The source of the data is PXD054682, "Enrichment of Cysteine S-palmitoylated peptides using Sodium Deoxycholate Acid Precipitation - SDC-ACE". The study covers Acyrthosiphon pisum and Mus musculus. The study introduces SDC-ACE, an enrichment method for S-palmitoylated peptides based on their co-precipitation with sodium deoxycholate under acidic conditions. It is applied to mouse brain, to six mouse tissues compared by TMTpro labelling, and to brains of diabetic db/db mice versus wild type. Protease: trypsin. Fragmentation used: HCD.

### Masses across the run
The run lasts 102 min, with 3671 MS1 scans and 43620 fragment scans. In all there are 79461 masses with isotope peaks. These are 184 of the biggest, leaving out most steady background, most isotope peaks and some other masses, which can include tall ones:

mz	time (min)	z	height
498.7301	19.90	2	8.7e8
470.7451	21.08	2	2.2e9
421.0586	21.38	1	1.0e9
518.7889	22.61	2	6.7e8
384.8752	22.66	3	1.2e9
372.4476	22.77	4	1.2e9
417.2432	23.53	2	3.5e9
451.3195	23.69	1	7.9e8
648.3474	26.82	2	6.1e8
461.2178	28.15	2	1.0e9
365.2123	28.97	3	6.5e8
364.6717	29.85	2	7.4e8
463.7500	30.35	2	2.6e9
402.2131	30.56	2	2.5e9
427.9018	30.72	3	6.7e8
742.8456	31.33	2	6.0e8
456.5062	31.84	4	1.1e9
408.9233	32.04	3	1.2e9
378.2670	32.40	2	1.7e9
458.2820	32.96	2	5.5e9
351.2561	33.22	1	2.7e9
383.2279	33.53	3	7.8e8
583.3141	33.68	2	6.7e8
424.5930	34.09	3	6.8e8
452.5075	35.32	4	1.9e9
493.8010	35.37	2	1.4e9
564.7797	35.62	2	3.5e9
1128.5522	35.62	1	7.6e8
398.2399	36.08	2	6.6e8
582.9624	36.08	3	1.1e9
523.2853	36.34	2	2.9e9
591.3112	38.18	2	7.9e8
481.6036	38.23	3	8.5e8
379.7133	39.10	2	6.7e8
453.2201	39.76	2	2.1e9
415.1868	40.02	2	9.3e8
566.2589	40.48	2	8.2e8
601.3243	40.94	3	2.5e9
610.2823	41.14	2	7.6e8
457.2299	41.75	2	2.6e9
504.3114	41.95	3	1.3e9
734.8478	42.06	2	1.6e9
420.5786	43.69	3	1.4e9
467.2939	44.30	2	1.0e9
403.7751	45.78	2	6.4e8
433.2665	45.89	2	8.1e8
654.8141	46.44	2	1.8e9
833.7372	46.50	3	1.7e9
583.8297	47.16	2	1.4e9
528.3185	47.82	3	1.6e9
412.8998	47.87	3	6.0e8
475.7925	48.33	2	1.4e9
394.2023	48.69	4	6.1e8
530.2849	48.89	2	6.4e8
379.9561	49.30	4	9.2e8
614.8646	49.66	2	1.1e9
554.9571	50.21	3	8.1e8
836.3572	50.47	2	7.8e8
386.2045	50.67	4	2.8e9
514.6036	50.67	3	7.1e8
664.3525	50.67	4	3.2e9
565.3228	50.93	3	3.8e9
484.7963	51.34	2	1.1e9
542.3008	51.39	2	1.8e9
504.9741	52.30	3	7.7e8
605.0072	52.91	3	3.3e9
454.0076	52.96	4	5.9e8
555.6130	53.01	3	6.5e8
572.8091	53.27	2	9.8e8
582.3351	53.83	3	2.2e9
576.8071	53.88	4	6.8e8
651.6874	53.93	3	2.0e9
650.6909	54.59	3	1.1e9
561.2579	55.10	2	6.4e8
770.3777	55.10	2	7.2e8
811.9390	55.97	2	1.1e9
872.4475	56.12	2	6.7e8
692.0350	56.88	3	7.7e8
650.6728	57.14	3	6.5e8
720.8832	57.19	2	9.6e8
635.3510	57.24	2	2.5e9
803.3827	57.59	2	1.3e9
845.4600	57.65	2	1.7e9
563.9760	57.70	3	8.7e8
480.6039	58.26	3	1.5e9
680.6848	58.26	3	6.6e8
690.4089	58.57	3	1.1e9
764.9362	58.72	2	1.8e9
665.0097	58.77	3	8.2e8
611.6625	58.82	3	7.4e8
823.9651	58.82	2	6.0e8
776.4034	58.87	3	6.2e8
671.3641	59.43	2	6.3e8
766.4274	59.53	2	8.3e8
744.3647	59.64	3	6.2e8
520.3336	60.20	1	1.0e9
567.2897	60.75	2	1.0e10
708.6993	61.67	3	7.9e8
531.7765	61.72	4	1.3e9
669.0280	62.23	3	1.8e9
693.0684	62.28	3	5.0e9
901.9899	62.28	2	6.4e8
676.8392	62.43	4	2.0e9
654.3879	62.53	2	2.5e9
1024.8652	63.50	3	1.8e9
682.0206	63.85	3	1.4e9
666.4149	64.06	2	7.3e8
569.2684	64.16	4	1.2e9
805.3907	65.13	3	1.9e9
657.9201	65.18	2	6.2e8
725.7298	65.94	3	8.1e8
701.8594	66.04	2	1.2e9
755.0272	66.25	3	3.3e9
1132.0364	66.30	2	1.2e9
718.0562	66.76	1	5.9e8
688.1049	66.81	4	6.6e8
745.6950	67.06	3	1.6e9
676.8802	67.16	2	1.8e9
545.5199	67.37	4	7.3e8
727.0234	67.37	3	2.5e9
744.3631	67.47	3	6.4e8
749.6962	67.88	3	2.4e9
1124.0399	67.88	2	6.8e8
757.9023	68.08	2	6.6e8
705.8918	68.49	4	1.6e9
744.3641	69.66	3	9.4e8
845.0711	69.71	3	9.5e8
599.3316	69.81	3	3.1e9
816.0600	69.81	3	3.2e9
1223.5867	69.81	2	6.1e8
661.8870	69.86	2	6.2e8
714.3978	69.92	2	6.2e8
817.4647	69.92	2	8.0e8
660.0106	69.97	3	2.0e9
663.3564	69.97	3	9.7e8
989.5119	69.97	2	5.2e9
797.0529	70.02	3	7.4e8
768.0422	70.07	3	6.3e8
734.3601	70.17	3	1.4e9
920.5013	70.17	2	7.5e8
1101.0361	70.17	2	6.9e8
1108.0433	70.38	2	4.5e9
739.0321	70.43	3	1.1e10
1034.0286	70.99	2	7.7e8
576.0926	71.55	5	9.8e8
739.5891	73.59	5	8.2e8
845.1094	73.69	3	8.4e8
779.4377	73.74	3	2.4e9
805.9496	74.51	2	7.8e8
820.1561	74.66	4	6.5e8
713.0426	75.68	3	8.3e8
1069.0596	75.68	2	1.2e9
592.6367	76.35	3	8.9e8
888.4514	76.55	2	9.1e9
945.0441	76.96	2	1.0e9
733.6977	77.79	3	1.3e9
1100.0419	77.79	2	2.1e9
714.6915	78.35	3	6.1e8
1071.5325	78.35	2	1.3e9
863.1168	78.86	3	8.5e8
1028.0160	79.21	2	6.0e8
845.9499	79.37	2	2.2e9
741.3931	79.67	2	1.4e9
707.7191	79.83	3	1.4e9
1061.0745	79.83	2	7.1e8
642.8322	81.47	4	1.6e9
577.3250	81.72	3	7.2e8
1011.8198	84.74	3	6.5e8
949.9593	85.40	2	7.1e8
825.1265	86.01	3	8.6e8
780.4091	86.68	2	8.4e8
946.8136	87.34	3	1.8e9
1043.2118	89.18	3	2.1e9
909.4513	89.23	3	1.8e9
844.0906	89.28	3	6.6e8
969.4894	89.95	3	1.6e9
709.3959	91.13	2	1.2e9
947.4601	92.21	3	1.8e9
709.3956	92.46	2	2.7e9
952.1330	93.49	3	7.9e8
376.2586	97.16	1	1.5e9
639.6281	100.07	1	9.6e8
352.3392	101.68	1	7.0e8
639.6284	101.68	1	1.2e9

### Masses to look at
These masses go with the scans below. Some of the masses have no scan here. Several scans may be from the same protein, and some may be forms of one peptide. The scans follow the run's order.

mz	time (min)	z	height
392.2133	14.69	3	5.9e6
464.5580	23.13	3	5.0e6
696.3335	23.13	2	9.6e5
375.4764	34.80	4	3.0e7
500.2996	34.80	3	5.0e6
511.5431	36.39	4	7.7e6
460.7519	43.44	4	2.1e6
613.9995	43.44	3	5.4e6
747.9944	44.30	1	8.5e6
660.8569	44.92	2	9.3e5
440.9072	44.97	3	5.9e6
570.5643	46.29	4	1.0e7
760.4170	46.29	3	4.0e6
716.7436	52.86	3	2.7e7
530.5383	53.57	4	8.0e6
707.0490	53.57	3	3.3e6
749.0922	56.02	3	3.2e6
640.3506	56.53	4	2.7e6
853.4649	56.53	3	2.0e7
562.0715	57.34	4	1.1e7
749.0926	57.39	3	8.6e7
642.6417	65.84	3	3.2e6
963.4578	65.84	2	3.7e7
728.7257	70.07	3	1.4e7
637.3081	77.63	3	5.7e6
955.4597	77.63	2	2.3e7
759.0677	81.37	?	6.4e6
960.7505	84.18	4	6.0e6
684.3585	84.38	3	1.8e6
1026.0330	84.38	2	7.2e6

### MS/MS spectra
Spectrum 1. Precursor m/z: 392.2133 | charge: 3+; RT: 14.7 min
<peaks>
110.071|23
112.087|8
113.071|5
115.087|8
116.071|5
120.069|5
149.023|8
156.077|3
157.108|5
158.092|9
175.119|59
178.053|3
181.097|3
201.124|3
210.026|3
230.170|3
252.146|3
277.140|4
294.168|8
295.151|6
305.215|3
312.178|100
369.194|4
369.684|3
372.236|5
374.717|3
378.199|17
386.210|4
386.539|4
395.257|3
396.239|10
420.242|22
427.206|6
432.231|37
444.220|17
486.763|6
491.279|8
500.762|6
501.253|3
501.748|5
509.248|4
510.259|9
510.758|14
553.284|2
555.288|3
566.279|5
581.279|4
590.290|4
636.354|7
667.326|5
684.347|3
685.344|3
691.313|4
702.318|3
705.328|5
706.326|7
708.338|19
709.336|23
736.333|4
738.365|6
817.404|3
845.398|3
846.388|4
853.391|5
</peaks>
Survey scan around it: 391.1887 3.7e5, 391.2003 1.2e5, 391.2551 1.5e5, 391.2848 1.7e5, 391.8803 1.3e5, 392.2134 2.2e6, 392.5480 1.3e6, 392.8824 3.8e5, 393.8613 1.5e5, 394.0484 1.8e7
Top hit: (+304.21)-DATRDHR
Confidence in the match: medium, 80%
Other candidates: none in contention
Ion assignments:
ion	m/z
y1	175.12
y2	312.18
y3	427.21
y5	684.35
y6++	378.20
b1	420.24
b2	491.28
b4++	374.72
b5++	432.23
b6++	500.76
y1-H2O	157.11
y1-NH3	158.09
y2-H2O	294.17
y2-NH3	295.15
y4-NH3	566.28
y5-NH3	667.33
y6-NH3	738.37
y6-H2O++	369.19
y6-NH3++	369.68
p-H2O+++	386.21
p-NH3+++	386.54
int ATRD	444.22
immonium H	110.07
immonium R-NH3	112.09
intact tag	305.22

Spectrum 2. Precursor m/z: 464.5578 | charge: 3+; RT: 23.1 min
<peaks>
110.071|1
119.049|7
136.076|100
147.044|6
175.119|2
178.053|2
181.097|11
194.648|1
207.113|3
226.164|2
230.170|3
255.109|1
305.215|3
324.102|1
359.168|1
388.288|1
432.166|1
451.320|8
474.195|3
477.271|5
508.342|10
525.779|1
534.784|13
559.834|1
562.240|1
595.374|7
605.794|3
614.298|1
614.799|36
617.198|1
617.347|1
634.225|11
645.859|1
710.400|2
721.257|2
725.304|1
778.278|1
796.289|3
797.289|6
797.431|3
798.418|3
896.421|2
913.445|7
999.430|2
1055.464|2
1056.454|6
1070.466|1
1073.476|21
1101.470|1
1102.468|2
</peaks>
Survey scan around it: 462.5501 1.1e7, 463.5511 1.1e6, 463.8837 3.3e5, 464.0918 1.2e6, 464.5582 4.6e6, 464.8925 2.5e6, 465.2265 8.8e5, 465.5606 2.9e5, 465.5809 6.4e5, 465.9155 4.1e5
Top hit: YC(+57.02)DRSDSGK(+304.21)
Confidence in the match: high, 99%
Other candidates: none in contention
Ion assignments:
ion	m/z
y1	451.32
y1++	226.16
y2	508.34
y3	595.37
y4	710.40
y5	797.43
y6++	477.27
y7++	534.78
y8++	614.80
b2	324.10
b6	797.29
y7-H2O++	525.78
y8-H2O++	605.79
int DRS	359.17
int C(+57.02)DR	432.17
int DRSD	474.20
immonium Y	136.08
intact tag	305.22

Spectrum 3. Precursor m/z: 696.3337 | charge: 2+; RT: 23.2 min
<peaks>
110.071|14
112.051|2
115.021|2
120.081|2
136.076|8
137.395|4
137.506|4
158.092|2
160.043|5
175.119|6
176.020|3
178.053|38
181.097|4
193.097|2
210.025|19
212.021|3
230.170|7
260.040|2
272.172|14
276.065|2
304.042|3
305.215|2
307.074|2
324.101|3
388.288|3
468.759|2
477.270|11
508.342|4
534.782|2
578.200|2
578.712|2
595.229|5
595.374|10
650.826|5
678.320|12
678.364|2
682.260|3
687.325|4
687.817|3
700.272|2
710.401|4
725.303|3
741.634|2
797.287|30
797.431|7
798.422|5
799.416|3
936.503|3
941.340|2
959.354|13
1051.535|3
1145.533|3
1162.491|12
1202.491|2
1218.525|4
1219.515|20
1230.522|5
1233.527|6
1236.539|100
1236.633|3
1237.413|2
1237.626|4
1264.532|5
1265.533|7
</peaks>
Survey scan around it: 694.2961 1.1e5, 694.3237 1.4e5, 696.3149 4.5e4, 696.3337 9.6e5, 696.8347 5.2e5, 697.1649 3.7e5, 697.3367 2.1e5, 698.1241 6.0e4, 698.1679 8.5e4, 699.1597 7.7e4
The same neutral mass as scan 2, at another charge and at about the same time. Recurring here: scan 2's b2, b6, y2, y3, y4, y5, y6++ and y7++.
Top hit: YC(+57.02)DRSDSGK(+304.21)
Confidence in the match: high, 99%
Other candidates: none in contention
Ion assignments:
ion	m/z
y2	508.34
y3	595.37
y4	710.40
y5	797.43
y6++	477.27
y7++	534.78
b2	324.10
b4	595.23
b5	682.26
b6	797.29
b8	941.34
y6-NH3	936.50
y6-NH3++	468.76
y7-NH3	1051.54
b4-NH3	578.20
p-H2O++	687.33
p-NH3++	687.82
immonium Y	136.08
intact tag	305.22

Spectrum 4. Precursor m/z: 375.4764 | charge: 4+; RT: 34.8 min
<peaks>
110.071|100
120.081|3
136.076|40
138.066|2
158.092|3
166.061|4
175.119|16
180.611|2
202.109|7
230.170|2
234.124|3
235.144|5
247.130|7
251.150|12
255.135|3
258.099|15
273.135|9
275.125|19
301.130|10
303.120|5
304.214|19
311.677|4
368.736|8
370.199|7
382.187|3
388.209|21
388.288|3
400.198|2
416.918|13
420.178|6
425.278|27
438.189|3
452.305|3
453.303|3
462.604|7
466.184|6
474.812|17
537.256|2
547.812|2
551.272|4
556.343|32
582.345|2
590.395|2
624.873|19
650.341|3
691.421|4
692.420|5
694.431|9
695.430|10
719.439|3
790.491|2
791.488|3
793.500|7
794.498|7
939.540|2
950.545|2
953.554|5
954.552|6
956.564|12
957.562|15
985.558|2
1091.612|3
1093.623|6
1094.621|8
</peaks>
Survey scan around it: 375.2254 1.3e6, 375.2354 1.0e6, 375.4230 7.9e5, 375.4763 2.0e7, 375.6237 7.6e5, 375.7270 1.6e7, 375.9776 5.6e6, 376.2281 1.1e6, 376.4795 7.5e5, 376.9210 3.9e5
Top hit: IHHYVIEK(+304.21)R
Confidence in the match: high, 99%
Other candidates: none in contention
Ion assignments:
ion	m/z
y1	175.12
y2++	304.21
y3++	368.74
y4++	425.28
y5++	474.81
y6++	556.34
y7++	624.87
y7+++	416.92
y8+++	462.60
b2	251.15
b3	388.21
b4	551.27
b5	650.34
y1-NH3	158.09
y2-NH3	590.40
y3-NH3	719.44
b3-H2O	370.20
int HH-CO	247.13
int HY-CO	273.14
int HH	275.13
int HY	301.13
int HYV	400.20
int HHY	438.19
int HHYV	537.26
immonium H	110.07
immonium Y	136.08

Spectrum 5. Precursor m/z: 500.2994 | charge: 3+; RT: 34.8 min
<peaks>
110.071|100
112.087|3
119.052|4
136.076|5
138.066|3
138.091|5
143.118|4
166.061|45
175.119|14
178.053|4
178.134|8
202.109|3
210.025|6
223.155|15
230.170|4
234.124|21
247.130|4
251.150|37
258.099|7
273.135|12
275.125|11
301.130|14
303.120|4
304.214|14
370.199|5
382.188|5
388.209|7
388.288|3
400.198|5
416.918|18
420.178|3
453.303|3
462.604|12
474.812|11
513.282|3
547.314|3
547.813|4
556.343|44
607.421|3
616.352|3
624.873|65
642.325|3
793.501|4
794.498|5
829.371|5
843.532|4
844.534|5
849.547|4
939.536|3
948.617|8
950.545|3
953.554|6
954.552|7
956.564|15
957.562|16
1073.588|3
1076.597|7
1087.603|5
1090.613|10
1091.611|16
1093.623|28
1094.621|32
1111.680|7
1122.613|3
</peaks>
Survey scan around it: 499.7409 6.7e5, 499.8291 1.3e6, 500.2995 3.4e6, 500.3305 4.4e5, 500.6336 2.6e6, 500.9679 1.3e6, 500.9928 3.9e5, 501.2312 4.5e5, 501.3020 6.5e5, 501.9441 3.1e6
The same neutral mass as scan 4, at another charge and at about the same time. The peaks in common include scan 4's b3, y1, y2++, y5++, y6++, y7++, y7+++ and y8+++.
Top hit: IHHYVIEK(+304.21)R
Confidence in the match: high, 99%
Other candidates: none in contention
Ion assignments:
ion	m/z
y1	175.12
y2	607.42
y2++	304.21
y4	849.55
y5	948.62
y5++	474.81
y6	1111.68
y6++	556.34
y7++	624.87
y7+++	416.92
y8+++	462.60
b2	251.15
b3	388.21
b3-H2O	370.20
a2	223.16
int HH-CO	247.13
int HY-CO	273.14
int HH	275.13
int HY	301.13
int HYV	400.20
int HYVI	513.28
immonium H	110.07
immonium R-NH3	112.09
immonium Y	136.08

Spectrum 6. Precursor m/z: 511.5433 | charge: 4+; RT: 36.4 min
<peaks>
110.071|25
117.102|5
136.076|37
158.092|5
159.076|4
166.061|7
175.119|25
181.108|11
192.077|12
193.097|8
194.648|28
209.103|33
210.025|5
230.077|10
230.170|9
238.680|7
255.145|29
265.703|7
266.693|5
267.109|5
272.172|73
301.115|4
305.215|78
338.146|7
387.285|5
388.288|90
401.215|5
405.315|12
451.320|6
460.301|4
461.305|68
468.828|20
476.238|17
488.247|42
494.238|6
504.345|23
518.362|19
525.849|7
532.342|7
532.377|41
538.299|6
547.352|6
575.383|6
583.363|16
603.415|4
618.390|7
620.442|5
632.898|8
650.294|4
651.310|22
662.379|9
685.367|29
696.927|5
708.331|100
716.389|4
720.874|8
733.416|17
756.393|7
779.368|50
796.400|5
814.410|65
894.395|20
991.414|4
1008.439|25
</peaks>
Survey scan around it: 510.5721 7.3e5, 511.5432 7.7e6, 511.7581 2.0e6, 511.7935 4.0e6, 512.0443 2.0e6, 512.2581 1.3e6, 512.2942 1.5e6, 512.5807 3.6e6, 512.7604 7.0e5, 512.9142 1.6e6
Top hit: VK(+304.21)AK(+304.21)NDAGYSEPR
Confidence in the match: high, 99%
Other candidates: none in contention
Ion assignments:
ion	m/z
y1	175.12
y2	272.17
y3	401.22
y4	488.25
y5	651.31
y6	708.33
y7	779.37
y8	894.40
y9	1008.44
y10++	720.87
y11++	756.39
b2	532.38
b2++	266.69
b3	603.42
b4++	518.36
b5++	575.38
b6++	632.90
b8++	696.93
y1-NH3	158.09
y2-NH3	255.15
y9-NH3	991.41
int ND	230.08
int NDA	301.12
int K(+304.21)A	504.35
int K(+304.21)N	547.35
int AK(+304.21)N	618.39
int K(+304.21)ND	662.38
int AK(+304.21)ND	733.42
immonium Y	136.08
intact tag	305.22

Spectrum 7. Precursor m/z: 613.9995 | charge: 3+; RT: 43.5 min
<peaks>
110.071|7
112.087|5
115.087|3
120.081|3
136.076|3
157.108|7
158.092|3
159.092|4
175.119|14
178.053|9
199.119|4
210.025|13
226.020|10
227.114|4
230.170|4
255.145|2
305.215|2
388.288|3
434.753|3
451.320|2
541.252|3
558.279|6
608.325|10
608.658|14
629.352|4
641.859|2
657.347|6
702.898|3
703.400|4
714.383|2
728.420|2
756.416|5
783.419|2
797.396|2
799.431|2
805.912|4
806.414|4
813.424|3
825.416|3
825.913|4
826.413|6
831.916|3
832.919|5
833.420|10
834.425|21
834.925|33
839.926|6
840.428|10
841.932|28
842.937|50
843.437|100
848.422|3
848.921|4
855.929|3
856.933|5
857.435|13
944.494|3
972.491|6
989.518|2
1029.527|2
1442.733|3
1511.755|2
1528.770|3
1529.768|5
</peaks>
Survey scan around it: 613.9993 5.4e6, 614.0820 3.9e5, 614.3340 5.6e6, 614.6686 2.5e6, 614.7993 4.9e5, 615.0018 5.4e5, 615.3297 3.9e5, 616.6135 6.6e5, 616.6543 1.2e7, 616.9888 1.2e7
Top hit: RSWQVVSEK(+304.21)C(+57.02)TR
Confidence in the match: fairly high, 90%
Other candidates: none in contention
Ion assignments:
ion	m/z
y1	175.12
y4++	434.75
y8++	641.86
b4	558.28
b5	657.35
b6	756.42
b8	972.49
b9++	702.90
y1-H2O	157.11
y1-NH3	158.09
b2-NH3	227.11
b4-NH3	541.25
b7-NH3	826.41
a5	629.35
a6	728.42
a8	944.49
p-NH3+++	608.33
immonium R-NH3	112.09
immonium W	159.09
intact tag	305.22
p-NH3+++ isotope	608.66
b9++ isotope	703.40

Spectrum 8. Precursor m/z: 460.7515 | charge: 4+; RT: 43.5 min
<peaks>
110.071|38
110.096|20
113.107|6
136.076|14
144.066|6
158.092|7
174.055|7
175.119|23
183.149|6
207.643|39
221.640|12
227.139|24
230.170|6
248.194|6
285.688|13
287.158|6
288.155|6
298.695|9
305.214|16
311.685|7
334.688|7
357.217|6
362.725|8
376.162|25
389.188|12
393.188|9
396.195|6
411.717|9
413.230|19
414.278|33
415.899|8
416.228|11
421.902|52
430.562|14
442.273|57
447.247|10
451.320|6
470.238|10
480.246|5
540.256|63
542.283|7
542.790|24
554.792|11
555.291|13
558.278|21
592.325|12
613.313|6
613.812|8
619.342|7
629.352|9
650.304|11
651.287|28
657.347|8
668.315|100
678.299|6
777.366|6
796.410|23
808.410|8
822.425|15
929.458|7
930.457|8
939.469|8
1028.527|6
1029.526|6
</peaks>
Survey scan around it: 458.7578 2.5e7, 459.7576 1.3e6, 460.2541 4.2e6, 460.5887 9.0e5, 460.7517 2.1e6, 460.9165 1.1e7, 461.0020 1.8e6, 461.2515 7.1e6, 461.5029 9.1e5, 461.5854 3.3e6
The same neutral mass as scan 7, in a different charge state and at about the same time. Shared peaks include scan 7's b4, b5 and y1.
Top hit: RSWQVVSEK(+304.21)C(+57.02)TR
Confidence in the match: medium, 75%
Other candidates: none in contention
Ion assignments:
ion	m/z
y1	175.12
y6++	542.79
y7++	592.33
b4	558.28
b5	657.35
y1-NH3	158.09
a5	629.35
intact tag	305.21

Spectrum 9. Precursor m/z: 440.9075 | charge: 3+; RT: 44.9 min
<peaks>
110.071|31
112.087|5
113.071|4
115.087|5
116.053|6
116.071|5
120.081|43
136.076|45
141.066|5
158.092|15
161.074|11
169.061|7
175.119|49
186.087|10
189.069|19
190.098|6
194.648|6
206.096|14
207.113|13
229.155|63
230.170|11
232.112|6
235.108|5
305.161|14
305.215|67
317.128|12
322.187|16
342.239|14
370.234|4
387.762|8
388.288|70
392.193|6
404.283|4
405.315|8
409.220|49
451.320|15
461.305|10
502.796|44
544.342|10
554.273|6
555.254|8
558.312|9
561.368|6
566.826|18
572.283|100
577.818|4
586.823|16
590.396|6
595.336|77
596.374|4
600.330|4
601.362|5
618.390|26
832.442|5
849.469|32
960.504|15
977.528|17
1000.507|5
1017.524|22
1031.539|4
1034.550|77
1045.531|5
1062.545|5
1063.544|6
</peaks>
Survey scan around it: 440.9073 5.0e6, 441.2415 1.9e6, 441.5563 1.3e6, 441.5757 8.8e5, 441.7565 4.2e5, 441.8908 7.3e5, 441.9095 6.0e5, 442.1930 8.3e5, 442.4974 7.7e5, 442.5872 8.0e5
Top hit: MGQK(+304.21)YSFR
Confidence in the match: high, 99%
Other candidates: none in contention
Ion assignments:
ion	m/z
y1	175.12
y2	322.19
y3	409.22
y4	572.28
y5++	502.80
y6++	566.83
y7++	595.34
b2	189.07
b3	317.13
y1-NH3	158.09
y2-NH3	305.16
y3-NH3	392.19
y4-H2O	554.27
y4-NH3	555.25
y6-NH3++	558.31
y7-NH3++	586.82
a2	161.07
int GQ	186.09
int SF-CO	207.11
int SF	235.11
int QK(+304.21)	561.37
int K(+304.21)Y	596.37
int GQK(+304.21)	618.39
immonium R-NH3	112.09
immonium F	120.08
immonium Y	136.08
intact tag	305.22

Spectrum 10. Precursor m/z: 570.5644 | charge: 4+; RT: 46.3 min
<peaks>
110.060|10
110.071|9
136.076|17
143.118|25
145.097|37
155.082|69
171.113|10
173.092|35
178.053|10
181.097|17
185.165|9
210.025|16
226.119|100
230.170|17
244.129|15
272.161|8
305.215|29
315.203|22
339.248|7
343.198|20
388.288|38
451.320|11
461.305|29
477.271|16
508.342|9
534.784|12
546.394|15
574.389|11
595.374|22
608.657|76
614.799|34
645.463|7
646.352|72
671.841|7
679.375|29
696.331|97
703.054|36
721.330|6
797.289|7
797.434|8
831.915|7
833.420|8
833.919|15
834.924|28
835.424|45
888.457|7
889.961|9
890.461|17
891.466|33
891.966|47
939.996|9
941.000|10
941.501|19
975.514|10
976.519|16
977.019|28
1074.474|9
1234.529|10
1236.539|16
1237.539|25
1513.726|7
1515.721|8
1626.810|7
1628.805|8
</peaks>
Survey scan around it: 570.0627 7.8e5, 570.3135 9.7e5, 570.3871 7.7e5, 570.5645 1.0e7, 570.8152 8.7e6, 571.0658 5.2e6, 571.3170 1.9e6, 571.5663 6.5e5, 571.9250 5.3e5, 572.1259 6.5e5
Compared with scan 3, this peptide measures about 887.58 Da heavier. Recurring here: scan 3's y2, y3, y5, y6++ and y7++.
Top hit: ATAVIK(+304.21)YC(+57.02)DRSDSGK(+304.21)
Confidence in the match: high, 99%
Other candidates: none in contention
Ion assignments:
ion	m/z
y1	451.32
y2	508.34
y3	595.37
y5	797.43
y6++	477.27
y7++	534.78
y8++	614.80
y9++	696.33
y10+++	608.66
y11+++	646.35
y12+++	679.38
y13+++	703.05
b2	173.09
b3	244.13
b4	343.20
b2-H2O	155.08
b3-H2O	226.12
a2	145.10
a4	315.20
int AV-CO	143.12
int AV	171.11
int TAV	272.16
int IK(+304.21)	546.39
int VIK(+304.21)	645.46
immonium Y	136.08
intact tag	305.22

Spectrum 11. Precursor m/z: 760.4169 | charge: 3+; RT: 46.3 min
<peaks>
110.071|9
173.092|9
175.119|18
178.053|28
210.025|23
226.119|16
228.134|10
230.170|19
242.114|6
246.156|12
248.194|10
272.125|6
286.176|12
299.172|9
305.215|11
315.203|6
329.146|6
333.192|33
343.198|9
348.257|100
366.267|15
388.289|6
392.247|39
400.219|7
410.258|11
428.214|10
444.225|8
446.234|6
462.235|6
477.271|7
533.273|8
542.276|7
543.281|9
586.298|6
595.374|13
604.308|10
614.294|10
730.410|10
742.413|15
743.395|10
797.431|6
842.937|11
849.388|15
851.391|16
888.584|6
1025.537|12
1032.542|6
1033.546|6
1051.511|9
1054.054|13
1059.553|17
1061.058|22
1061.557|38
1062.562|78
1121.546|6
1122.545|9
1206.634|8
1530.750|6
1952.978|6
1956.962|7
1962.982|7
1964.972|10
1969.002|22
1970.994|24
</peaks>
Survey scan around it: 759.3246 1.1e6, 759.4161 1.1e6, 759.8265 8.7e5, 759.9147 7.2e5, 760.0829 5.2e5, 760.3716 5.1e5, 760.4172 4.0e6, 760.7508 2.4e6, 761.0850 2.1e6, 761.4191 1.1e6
The same neutral mass as scan 10, at another charge and at about the same time. The peaks in common include that scan's b2, b4, y3, y5 and y6++.
Top hit: ATAVIK(+304.21)YC(+57.02)DRSDSGK(+304.21)
Confidence in the match: fairly high, 90%
Other candidates: none in contention
Ion assignments:
ion	m/z
y3	595.37
y5	797.43
y6++	477.27
b2	173.09
b4	343.20
b6	888.58
b12++	842.94
b3-H2O	226.12
a4	315.20
intact tag	305.22

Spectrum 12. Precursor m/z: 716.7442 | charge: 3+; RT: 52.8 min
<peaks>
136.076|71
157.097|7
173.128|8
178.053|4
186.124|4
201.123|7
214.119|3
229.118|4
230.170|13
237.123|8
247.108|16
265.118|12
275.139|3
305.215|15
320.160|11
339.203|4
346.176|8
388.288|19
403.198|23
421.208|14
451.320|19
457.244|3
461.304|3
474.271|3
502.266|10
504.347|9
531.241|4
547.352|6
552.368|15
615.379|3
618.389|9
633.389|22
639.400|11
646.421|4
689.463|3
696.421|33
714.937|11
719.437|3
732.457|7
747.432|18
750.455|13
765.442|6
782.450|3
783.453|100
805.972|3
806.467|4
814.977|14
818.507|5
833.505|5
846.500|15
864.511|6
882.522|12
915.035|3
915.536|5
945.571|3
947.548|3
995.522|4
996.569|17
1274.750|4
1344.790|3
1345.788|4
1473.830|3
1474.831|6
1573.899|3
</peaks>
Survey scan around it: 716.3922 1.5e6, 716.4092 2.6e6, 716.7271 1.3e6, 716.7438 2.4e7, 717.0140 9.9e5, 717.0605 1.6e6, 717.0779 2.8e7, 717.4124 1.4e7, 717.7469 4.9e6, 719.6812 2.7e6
Top hit: GVYTVEAK(+304.21)NVSGSTK(+304.21)
Confidence in the match: high, 99%
Other candidates: none in contention
Ion assignments:
ion	m/z
y1	451.32
y2	552.37
y3	639.40
y4	696.42
y5	783.45
y6	882.52
y7	996.57
y8++	714.94
y9++	750.46
y10++	814.98
y11++	864.51
y12++	915.04
b2	157.10
b3	320.16
b4	421.21
y5-H2O	765.44
y10-H2O++	805.97
y10-NH3++	806.47
b4-H2O	403.20
b5-H2O	502.27
int TV-CO	173.13
int NV-CO	186.12
int TV	201.12
int NV	214.12
int VE	229.12
int YT-CO	237.12
int YT-H2O	247.11
int YT	265.12
int AK(+304.21)	504.35
int K(+304.21)N	547.35
int EAK(+304.21)-H2O	615.38
int AK(+304.21)N	618.39
int EAK(+304.21)	633.39
int K(+304.21)NV	646.42
int VEAK(+304.21)	732.46
int EAK(+304.21)N	747.43
immonium Y	136.08
intact tag	305.22
y12++ isotope	915.54

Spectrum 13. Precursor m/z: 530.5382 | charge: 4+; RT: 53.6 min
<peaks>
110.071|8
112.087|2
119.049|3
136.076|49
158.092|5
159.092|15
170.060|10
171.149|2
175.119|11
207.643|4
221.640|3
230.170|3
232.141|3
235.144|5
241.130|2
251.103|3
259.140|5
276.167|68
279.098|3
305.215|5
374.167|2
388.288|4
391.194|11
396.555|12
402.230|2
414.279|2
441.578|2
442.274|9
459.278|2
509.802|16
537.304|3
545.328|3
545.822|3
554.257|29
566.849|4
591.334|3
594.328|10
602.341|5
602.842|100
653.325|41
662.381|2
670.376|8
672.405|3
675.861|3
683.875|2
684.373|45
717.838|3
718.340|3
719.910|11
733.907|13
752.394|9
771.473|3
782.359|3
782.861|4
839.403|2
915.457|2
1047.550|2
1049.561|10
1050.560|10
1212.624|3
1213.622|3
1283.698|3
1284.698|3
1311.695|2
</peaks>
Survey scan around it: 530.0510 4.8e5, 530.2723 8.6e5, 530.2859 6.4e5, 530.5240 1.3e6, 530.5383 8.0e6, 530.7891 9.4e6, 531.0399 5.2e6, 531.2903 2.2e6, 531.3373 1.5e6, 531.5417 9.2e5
Top hit: WTRVNK(+304.21)DYVVYDTR
Confidence in the match: high, 99%
Other candidates: none in contention
Ion assignments:
ion	m/z
y1	175.12
y2	276.17
y3	391.19
y4	554.26
y5	653.33
y6	752.39
y7	915.46
b6++	545.33
b7++	602.84
b7+++	402.23
b8++	684.37
b9++	733.91
y1-NH3	158.09
y2-NH3	259.14
y3-NH3	374.17
b7-NH3++	594.33
b8-NH3++	675.86
int DY-CO	251.10
int DY	279.10
int NK(+304.21)D	662.38
immonium R-NH3	112.09
immonium Y	136.08
immonium W	159.09
intact tag	305.22

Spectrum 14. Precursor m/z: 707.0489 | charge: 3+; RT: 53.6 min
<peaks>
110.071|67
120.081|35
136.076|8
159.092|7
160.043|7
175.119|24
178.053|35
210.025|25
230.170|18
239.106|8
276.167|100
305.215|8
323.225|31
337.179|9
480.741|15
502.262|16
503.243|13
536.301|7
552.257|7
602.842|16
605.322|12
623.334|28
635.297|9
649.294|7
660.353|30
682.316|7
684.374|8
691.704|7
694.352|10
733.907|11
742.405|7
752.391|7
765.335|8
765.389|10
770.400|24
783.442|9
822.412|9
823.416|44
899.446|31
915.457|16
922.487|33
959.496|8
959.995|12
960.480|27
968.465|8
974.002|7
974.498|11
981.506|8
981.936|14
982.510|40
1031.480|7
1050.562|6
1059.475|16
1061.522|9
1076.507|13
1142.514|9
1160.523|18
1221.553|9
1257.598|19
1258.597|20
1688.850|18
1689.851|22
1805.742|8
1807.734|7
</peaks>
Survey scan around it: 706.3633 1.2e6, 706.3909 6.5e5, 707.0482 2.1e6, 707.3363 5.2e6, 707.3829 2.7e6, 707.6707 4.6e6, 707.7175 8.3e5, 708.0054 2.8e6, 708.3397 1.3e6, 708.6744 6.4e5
The same neutral mass as scan 13, in a different charge state and at about the same time. The peaks in common include scan 13's b7++, b8++, b9++, y1, y2, y6 and y7.
Top hit: WTRVNK(+304.21)DYVVYDTR
Confidence in the match: medium, 80%
Other candidates: none in contention
Ion assignments:
ion	m/z
y1	175.12
y2	276.17
y6	752.39
y7	915.46
b7++	602.84
b8++	684.37
b9++	733.91
b10++	783.44
b12++	922.49
immonium Y	136.08
immonium W	159.09
intact tag	305.22

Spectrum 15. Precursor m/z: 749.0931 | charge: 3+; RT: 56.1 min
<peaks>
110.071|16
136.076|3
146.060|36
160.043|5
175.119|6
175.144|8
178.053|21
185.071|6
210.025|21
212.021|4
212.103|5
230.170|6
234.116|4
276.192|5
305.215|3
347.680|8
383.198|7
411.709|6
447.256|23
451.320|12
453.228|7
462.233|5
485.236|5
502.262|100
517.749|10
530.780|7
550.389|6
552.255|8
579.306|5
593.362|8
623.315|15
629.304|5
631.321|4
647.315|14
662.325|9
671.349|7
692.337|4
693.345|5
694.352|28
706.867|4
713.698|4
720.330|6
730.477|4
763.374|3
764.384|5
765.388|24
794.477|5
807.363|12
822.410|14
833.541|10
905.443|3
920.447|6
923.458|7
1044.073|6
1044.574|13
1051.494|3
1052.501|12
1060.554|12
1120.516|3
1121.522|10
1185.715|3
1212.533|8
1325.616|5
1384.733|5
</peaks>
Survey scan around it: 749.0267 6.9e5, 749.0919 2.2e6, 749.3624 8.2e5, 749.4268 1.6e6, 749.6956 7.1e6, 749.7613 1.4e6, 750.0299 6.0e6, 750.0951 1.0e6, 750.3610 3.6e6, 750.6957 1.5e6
Top hit: (+304.21)-C(+57.02)REPVNPPSAPSVVK(+304.21)
Confidence in the match: fairly high, 90%
Other candidates: none in contention
Ion assignments:
ion	m/z
y1	451.32
y2	550.39
y5	833.54
y9	1185.72
y9++	593.36
b6	1060.55
b6++	530.78
b7++	579.31
b9++	671.35
b10++	706.87
intact tag	305.22

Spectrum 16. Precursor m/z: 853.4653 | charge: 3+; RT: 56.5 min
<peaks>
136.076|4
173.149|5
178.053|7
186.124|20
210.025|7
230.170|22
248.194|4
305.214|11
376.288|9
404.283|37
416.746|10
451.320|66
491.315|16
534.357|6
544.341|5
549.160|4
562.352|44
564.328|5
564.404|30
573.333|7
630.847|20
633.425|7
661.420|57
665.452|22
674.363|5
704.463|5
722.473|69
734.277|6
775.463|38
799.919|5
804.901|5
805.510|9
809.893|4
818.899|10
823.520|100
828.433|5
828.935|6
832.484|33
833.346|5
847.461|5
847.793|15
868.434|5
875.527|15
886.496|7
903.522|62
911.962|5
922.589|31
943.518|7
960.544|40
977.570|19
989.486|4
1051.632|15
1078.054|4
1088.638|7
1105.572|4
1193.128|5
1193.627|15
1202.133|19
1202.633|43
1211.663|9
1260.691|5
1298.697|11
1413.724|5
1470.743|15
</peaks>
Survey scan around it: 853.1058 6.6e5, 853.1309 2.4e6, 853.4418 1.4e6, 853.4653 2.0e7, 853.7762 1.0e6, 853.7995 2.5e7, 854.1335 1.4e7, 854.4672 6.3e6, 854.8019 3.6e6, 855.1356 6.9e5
Top hit: VSAVNGAGK(+304.21)GDSC(+57.02)EVTGTIK(+304.21)
Confidence in the match: high, 99%
Other candidates: none in contention
Ion assignments:
ion	m/z
y1	451.32
y2	564.40
y3	665.45
y4	722.47
y5	823.52
y6	922.59
y7	1051.63
y8	1211.66
y9	1298.70
y10	1413.72
y11	1470.74
b9	1088.64
b10++	573.33
b11	1260.69
b11++	630.85
b12++	674.36
b14++	818.90
b15++	868.43
y4-H2O	704.46
y5-H2O	805.51
y12-NH3++	943.52
b10-H2O++	564.33
b14-H2O++	809.89
b18-NH3++	989.49
p-H2O+++	847.46
p-NH3+++	847.79
intact tag	305.21

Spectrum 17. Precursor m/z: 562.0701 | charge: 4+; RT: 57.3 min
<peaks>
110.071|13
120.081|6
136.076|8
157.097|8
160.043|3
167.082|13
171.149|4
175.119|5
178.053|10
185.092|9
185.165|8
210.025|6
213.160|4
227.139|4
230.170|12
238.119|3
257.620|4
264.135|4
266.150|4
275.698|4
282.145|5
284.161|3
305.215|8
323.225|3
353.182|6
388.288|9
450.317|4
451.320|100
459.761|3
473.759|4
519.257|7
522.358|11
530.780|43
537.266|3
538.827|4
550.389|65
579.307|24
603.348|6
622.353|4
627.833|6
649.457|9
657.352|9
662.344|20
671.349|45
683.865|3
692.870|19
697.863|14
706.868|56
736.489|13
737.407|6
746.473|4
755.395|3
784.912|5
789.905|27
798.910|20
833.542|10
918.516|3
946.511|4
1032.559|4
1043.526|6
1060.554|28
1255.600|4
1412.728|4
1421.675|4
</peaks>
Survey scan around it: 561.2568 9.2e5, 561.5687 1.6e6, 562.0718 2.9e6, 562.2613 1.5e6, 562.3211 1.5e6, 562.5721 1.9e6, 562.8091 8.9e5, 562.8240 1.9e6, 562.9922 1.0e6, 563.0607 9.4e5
Same neutral mass as scan 15, in a different charge state. The peaks in common include scan 15's b6, b6++, b7++, b9++, b10++, y1, y2 and y5.
Top hit: (+304.21)-C(+57.02)REPVNPPSAPSVVK(+304.21)
Confidence in the match: high, 99%
Other candidates: none in contention
Ion assignments:
ion	m/z
y1	451.32
y2	550.39
y2++	275.70
y3	649.46
y4	736.49
y5	833.54
b5	946.51
b5++	473.76
b6	1060.55
b6++	530.78
b7++	579.31
b8++	627.83
b9++	671.35
b10	1412.73
b10++	706.87
b11++	755.40
b12++	798.91
b6-NH3	1043.53
b9-H2O++	662.34
b10-H2O++	697.86
b12-H2O++	789.91
a5	918.52
a6	1032.56
int PS-CO	157.10
int PS-H2O	167.08
int PS	185.09
int PPS-H2O	264.14
int PSV-H2O	266.15
int PPS	282.15
int PSV	284.16
int PPSA	353.18
int PPSAPS	537.27
intact tag	305.22

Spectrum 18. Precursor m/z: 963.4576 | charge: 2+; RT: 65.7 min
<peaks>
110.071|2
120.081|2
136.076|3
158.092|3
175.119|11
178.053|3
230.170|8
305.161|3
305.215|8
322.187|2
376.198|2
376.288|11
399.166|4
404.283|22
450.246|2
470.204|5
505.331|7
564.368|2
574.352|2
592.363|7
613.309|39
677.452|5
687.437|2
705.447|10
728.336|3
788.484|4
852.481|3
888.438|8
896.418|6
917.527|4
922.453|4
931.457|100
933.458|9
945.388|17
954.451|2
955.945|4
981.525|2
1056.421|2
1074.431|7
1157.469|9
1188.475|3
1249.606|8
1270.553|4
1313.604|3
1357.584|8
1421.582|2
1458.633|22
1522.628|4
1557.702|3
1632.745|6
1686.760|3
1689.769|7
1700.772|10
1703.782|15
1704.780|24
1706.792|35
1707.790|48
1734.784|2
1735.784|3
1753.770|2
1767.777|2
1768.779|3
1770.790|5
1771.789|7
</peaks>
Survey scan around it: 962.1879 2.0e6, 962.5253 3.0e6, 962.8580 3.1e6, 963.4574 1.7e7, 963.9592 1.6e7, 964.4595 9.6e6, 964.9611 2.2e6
Top hit: (+304.21)-VTSLM(+15.99)EGC(+57.02)DYQFR
Confidence in the match: high, 99%
Other candidates: none in contention
Ion assignments:
ion	m/z
y1	175.12
y2	322.19
y3	450.25
y4	613.31
y5	728.34
y7	945.39
y8	1074.43
y11	1421.58
y12	1522.63
b1	404.28
b2	505.33
b3	592.36
b4	705.45
b5	852.48
b6	981.53
b9	1313.60
y1-NH3	158.09
y2-NH3	305.16
y8-H2O	1056.42
y9-CH4SO	1157.47
y10-CH4SO	1270.55
y11-CH4SO	1357.58
y12-CH4SO	1458.63
b3-H2O	574.35
b4-H2O	687.44
b5-CH4SO	788.48
b6-CH4SO	917.53
b9-CH4SO	1249.61
a1	376.29
a3	564.37
a4	677.45
p-CH4SO++	931.46
p-H2O++	954.45
immonium F	120.08
immonium Y	136.08
intact tag	305.22

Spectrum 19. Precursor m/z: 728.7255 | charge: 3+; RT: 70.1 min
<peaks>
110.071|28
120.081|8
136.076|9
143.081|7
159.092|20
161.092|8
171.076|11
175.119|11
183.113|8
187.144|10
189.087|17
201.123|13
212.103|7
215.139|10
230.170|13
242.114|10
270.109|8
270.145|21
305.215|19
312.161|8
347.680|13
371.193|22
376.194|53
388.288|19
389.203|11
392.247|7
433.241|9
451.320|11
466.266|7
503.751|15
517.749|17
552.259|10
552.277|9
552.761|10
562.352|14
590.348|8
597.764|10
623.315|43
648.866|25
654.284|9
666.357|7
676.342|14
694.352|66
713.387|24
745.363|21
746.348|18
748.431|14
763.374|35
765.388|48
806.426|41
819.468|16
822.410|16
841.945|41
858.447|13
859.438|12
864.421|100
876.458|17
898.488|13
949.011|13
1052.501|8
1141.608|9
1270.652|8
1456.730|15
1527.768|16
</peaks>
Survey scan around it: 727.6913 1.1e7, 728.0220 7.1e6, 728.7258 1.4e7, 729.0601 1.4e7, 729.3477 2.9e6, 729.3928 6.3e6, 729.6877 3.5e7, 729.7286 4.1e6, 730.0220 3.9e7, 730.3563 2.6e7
Top hit: STVTLAWEK(+304.21)PLYDGGSR
Confidence in the match: high, 99%
Other candidates: none in contention
Ion assignments:
ion	m/z
y1	175.12
y4	376.19
y6	654.28
y8	864.42
y9++	648.87
y10++	713.39
y11++	806.43
y12++	841.95
y13++	898.49
y14++	949.01
b2	189.09
b4	389.20
b2-H2O	171.08
b3-H2O	270.15
b4-H2O	371.19
a2	161.09
int WEK(+304.21)	748.43
int AWEK(+304.21)	819.47
immonium Y	136.08
immonium W	159.09
intact tag	305.22

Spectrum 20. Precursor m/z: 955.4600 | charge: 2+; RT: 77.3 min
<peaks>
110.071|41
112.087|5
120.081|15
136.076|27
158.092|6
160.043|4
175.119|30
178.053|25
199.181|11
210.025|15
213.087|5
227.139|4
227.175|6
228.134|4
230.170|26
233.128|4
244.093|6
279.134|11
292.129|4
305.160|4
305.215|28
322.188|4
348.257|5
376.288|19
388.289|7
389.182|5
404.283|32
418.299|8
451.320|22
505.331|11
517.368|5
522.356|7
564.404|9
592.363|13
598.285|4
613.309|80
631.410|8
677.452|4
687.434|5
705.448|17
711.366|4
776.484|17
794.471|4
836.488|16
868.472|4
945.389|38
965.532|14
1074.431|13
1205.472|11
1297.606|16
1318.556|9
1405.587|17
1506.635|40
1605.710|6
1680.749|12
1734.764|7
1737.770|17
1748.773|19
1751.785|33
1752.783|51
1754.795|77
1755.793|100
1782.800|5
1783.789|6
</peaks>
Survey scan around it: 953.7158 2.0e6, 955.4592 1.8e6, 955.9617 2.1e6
Against scan 18, the neutral mass is about 16.00 Da lighter. The peaks in common include that scan's b2, b3, b4, y1, y2, y4, y7 and y8. Shifted by that mass: scan 18's b5 to 836.49, b6 to 965.53, b9 to 1297.61, y11 to 1405.59, y12 to 1506.64.
Top hit: (+304.21)-VTSLMEGC(+57.02)DYQFR
Confidence in the match: high, 99%
Other candidates: none in contention
Ion assignments:
ion	m/z
y1	175.12
y2	322.19
y4	613.31
y7	945.39
y8	1074.43
y9	1205.47
y10	1318.56
y11	1405.59
y12	1506.64
b1	404.28
b2	505.33
b3	592.36
b4	705.45
b5	836.49
b6	965.53
b9	1297.61
y1-NH3	158.09
y2-NH3	305.16
b4-H2O	687.43
a1	376.29
a4	677.45
int YQ	292.13
immonium R-NH3	112.09
immonium F	120.08
immonium Y	136.08
intact tag	305.22

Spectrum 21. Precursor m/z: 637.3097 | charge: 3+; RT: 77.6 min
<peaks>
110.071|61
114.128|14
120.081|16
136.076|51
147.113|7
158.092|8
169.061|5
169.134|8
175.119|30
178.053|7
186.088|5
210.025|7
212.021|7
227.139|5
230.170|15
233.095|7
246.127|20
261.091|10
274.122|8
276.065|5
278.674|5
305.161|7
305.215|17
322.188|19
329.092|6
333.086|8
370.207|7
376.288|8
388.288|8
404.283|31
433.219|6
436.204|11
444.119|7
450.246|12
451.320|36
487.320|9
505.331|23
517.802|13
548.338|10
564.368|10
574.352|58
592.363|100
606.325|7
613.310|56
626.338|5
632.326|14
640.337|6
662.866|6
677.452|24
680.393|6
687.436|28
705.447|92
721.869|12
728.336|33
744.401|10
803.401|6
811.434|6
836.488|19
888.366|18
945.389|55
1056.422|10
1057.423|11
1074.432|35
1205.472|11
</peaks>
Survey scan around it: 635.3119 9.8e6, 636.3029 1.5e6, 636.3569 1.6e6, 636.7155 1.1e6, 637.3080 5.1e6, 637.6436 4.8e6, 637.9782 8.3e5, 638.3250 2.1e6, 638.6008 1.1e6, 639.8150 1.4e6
Same neutral mass as scan 20, at another charge and at about the same time. Shared peaks include that scan's b4, b5, y1, y2, y4, y7, y8 and y9.
Top hit: (+304.21)-VTSLMEGC(+57.02)DYQFR
Confidence in the match: high, 99%
Other candidates: none in contention
Ion assignments:
ion	m/z
y1	175.12
y2	322.19
y3	450.25
y4	613.31
y5	728.34
y6	888.37
y7	945.39
y8	1074.43
y9	1205.47
b1	404.28
b2	505.33
b3	592.36
b4	705.45
b5	836.49
y1-NH3	158.09
y2-NH3	305.16
y3-NH3	433.22
y8-H2O	1056.42
b2-H2O	487.32
b3-H2O	574.35
b4-H2O	687.44
a1	376.29
a3	564.37
a4	677.45
int ME-CO	233.10
int ME	261.09
int C(+57.02)D	276.07
int GC(+57.02)D	333.09
immonium F	120.08
immonium Y	136.08
intact tag	305.22
y8-H2O isotope	1057.42

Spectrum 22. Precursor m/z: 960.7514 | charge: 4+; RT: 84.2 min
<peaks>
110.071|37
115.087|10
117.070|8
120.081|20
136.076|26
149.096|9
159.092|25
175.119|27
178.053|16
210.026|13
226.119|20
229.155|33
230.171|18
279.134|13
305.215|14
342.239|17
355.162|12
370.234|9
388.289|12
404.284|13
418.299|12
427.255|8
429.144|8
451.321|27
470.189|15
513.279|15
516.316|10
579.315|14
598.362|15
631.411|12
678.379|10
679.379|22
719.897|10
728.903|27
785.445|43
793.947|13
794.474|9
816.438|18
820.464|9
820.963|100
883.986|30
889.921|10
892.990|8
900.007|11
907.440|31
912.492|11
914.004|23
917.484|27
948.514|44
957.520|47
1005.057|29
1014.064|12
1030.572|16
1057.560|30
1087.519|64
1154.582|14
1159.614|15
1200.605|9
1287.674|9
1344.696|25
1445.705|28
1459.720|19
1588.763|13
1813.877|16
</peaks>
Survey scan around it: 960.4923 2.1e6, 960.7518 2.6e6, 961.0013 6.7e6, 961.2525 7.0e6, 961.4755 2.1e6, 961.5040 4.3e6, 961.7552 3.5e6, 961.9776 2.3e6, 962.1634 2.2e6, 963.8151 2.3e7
Top hit: (+304.21)-VTEEK(+304.21)C(+57.02)TLAWSLPQEDGGAEITHYIVER
Confidence in the match: high, 99%
Other candidates: none in contention
Ion assignments:
ion	m/z
y1	175.12
y4	516.32
y5	679.38
y6	816.44
y7	917.48
y8	1030.57
y9	1159.61
y11	1287.67
y12	1344.70
y13	1459.72
y14	1588.76
y16	1813.88
y16++	907.44
b1	404.28
b5++	598.36
b6++	678.38
b7++	728.90
b8++	785.45
b9++	820.96
b10++	914.00
b11++	957.52
b12++	1014.06
b7-H2O++	719.90
b11-H2O++	948.51
b12-H2O++	1005.06
int PQ	226.12
int PQE	355.16
int PQED	470.19
int HYIV	513.28
immonium H	110.07
immonium Y	136.08
immonium W	159.09
intact tag	305.22

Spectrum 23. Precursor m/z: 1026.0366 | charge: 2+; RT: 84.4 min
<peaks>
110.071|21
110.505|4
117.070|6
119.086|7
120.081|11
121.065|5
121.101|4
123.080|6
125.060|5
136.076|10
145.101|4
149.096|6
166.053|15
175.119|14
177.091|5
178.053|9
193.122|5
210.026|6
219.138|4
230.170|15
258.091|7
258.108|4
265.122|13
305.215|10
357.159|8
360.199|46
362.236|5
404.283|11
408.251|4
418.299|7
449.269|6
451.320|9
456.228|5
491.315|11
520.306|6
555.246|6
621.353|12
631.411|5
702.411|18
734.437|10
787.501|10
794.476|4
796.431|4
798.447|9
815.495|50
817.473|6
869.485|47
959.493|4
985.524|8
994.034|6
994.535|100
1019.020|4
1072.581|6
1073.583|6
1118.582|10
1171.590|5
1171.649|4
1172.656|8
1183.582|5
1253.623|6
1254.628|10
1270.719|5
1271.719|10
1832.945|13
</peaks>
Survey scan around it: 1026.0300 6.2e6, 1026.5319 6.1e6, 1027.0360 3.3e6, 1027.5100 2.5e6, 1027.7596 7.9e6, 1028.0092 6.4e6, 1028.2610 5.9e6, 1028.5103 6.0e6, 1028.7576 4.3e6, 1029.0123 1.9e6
Top hit: (+304.21)-GSATLM(+15.99)WDAPLLDGGAR
Confidence in the match: high, 99%
Other candidates: none in contention
Ion assignments:
ion	m/z
y1	175.12
y4	360.20
y8	798.45
y9	869.49
b1	362.24
b2	449.27
b3	520.31
b4	621.35
b5	734.44
b9	1253.62
b6-CH4SO	817.47
b8-CH4SO	1118.58
p-CH4SO++	994.03
intact tag	305.22

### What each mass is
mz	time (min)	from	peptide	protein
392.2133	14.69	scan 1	(+304.21)-DATRDHR (uncertain)	Ttn, if the peptide is right
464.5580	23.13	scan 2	YC(+57.02)DRSDSGK(+304.21)	Ttn
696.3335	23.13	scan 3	YC(+57.02)DRSDSGK(+304.21)	Ttn
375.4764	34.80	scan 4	IHHYVIEK(+304.21)R	Ttn
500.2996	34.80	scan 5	IHHYVIEK(+304.21)R	Ttn
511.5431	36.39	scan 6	VK(+304.21)AK(+304.21)NDAGYSEPR	Ttn
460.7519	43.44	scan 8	RSWQVVSEK(+304.21)C(+57.02)TR (uncertain)	Ttn, if the peptide is right
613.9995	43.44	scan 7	RSWQVVSEK(+304.21)C(+57.02)TR	Ttn
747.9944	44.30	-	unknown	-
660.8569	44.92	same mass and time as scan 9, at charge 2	MGQK(+304.21)YSFR	Ttn
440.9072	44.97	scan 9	MGQK(+304.21)YSFR	Ttn
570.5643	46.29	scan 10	ATAVIK(+304.21)YC(+57.02)DRSDSGK(+304.21)	Ttn
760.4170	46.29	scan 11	ATAVIK(+304.21)YC(+57.02)DRSDSGK(+304.21)	Ttn
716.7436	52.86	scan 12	GVYTVEAK(+304.21)NVSGSTK(+304.21)	Ttn
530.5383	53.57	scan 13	WTRVNK(+304.21)DYVVYDTR	Ttn
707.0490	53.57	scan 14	WTRVNK(+304.21)DYVVYDTR (uncertain)	Ttn, if the peptide is right
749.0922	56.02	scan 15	(+304.21)-C(+57.02)REPVNPPSAPSVVK(+304.21)	Ttn
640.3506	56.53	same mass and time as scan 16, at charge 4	VSAVNGAGK(+304.21)GDSC(+57.02)EVTGTIK(+304.21)	Ttn
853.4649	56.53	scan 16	VSAVNGAGK(+304.21)GDSC(+57.02)EVTGTIK(+304.21)	Ttn
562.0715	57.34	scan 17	(+304.21)-C(+57.02)REPVNPPSAPSVVK(+304.21)	Ttn
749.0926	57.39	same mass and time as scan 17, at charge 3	(+304.21)-C(+57.02)REPVNPPSAPSVVK(+304.21)	Ttn
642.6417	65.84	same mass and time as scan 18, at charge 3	(+304.21)-VTSLM(+15.99)EGC(+57.02)DYQFR	Ttn
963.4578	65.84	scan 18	(+304.21)-VTSLM(+15.99)EGC(+57.02)DYQFR	Ttn
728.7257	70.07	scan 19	STVTLAWEK(+304.21)PLYDGGSR	Ttn
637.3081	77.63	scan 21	(+304.21)-VTSLMEGC(+57.02)DYQFR	Ttn
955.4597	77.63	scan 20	(+304.21)-VTSLMEGC(+57.02)DYQFR	Ttn
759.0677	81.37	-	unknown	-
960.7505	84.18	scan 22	(+304.21)-VTEEK(+304.21)C(+57.02)TLAWSLPQEDGGAEITHYIVER	Ttn
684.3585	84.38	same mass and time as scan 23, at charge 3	(+304.21)-GSATLM(+15.99)WDAPLLDGGAR	Ttn
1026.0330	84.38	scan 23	(+304.21)-GSATLM(+15.99)WDAPLLDGGAR	Ttn

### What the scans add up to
- Scans 2, 3, 4, 5, 6, 7, 9, 10, 11, 12, 13, 15, 16, 17, 18, 19, 20, 21, 22 and 23: 14 peptides of Titin (Ttn, A2ASS6). These scans cover residues 29816-29830, 30036-30050, 30117-30136, 30252-30277, 30282-30293, 30407-30419, 30892-30906, 30941-30968, 31075-31088, 31091-31103, 31198-31205 and 31438-31454 of its 35213 residues. Scans 1, 8 and 14 may belong here too.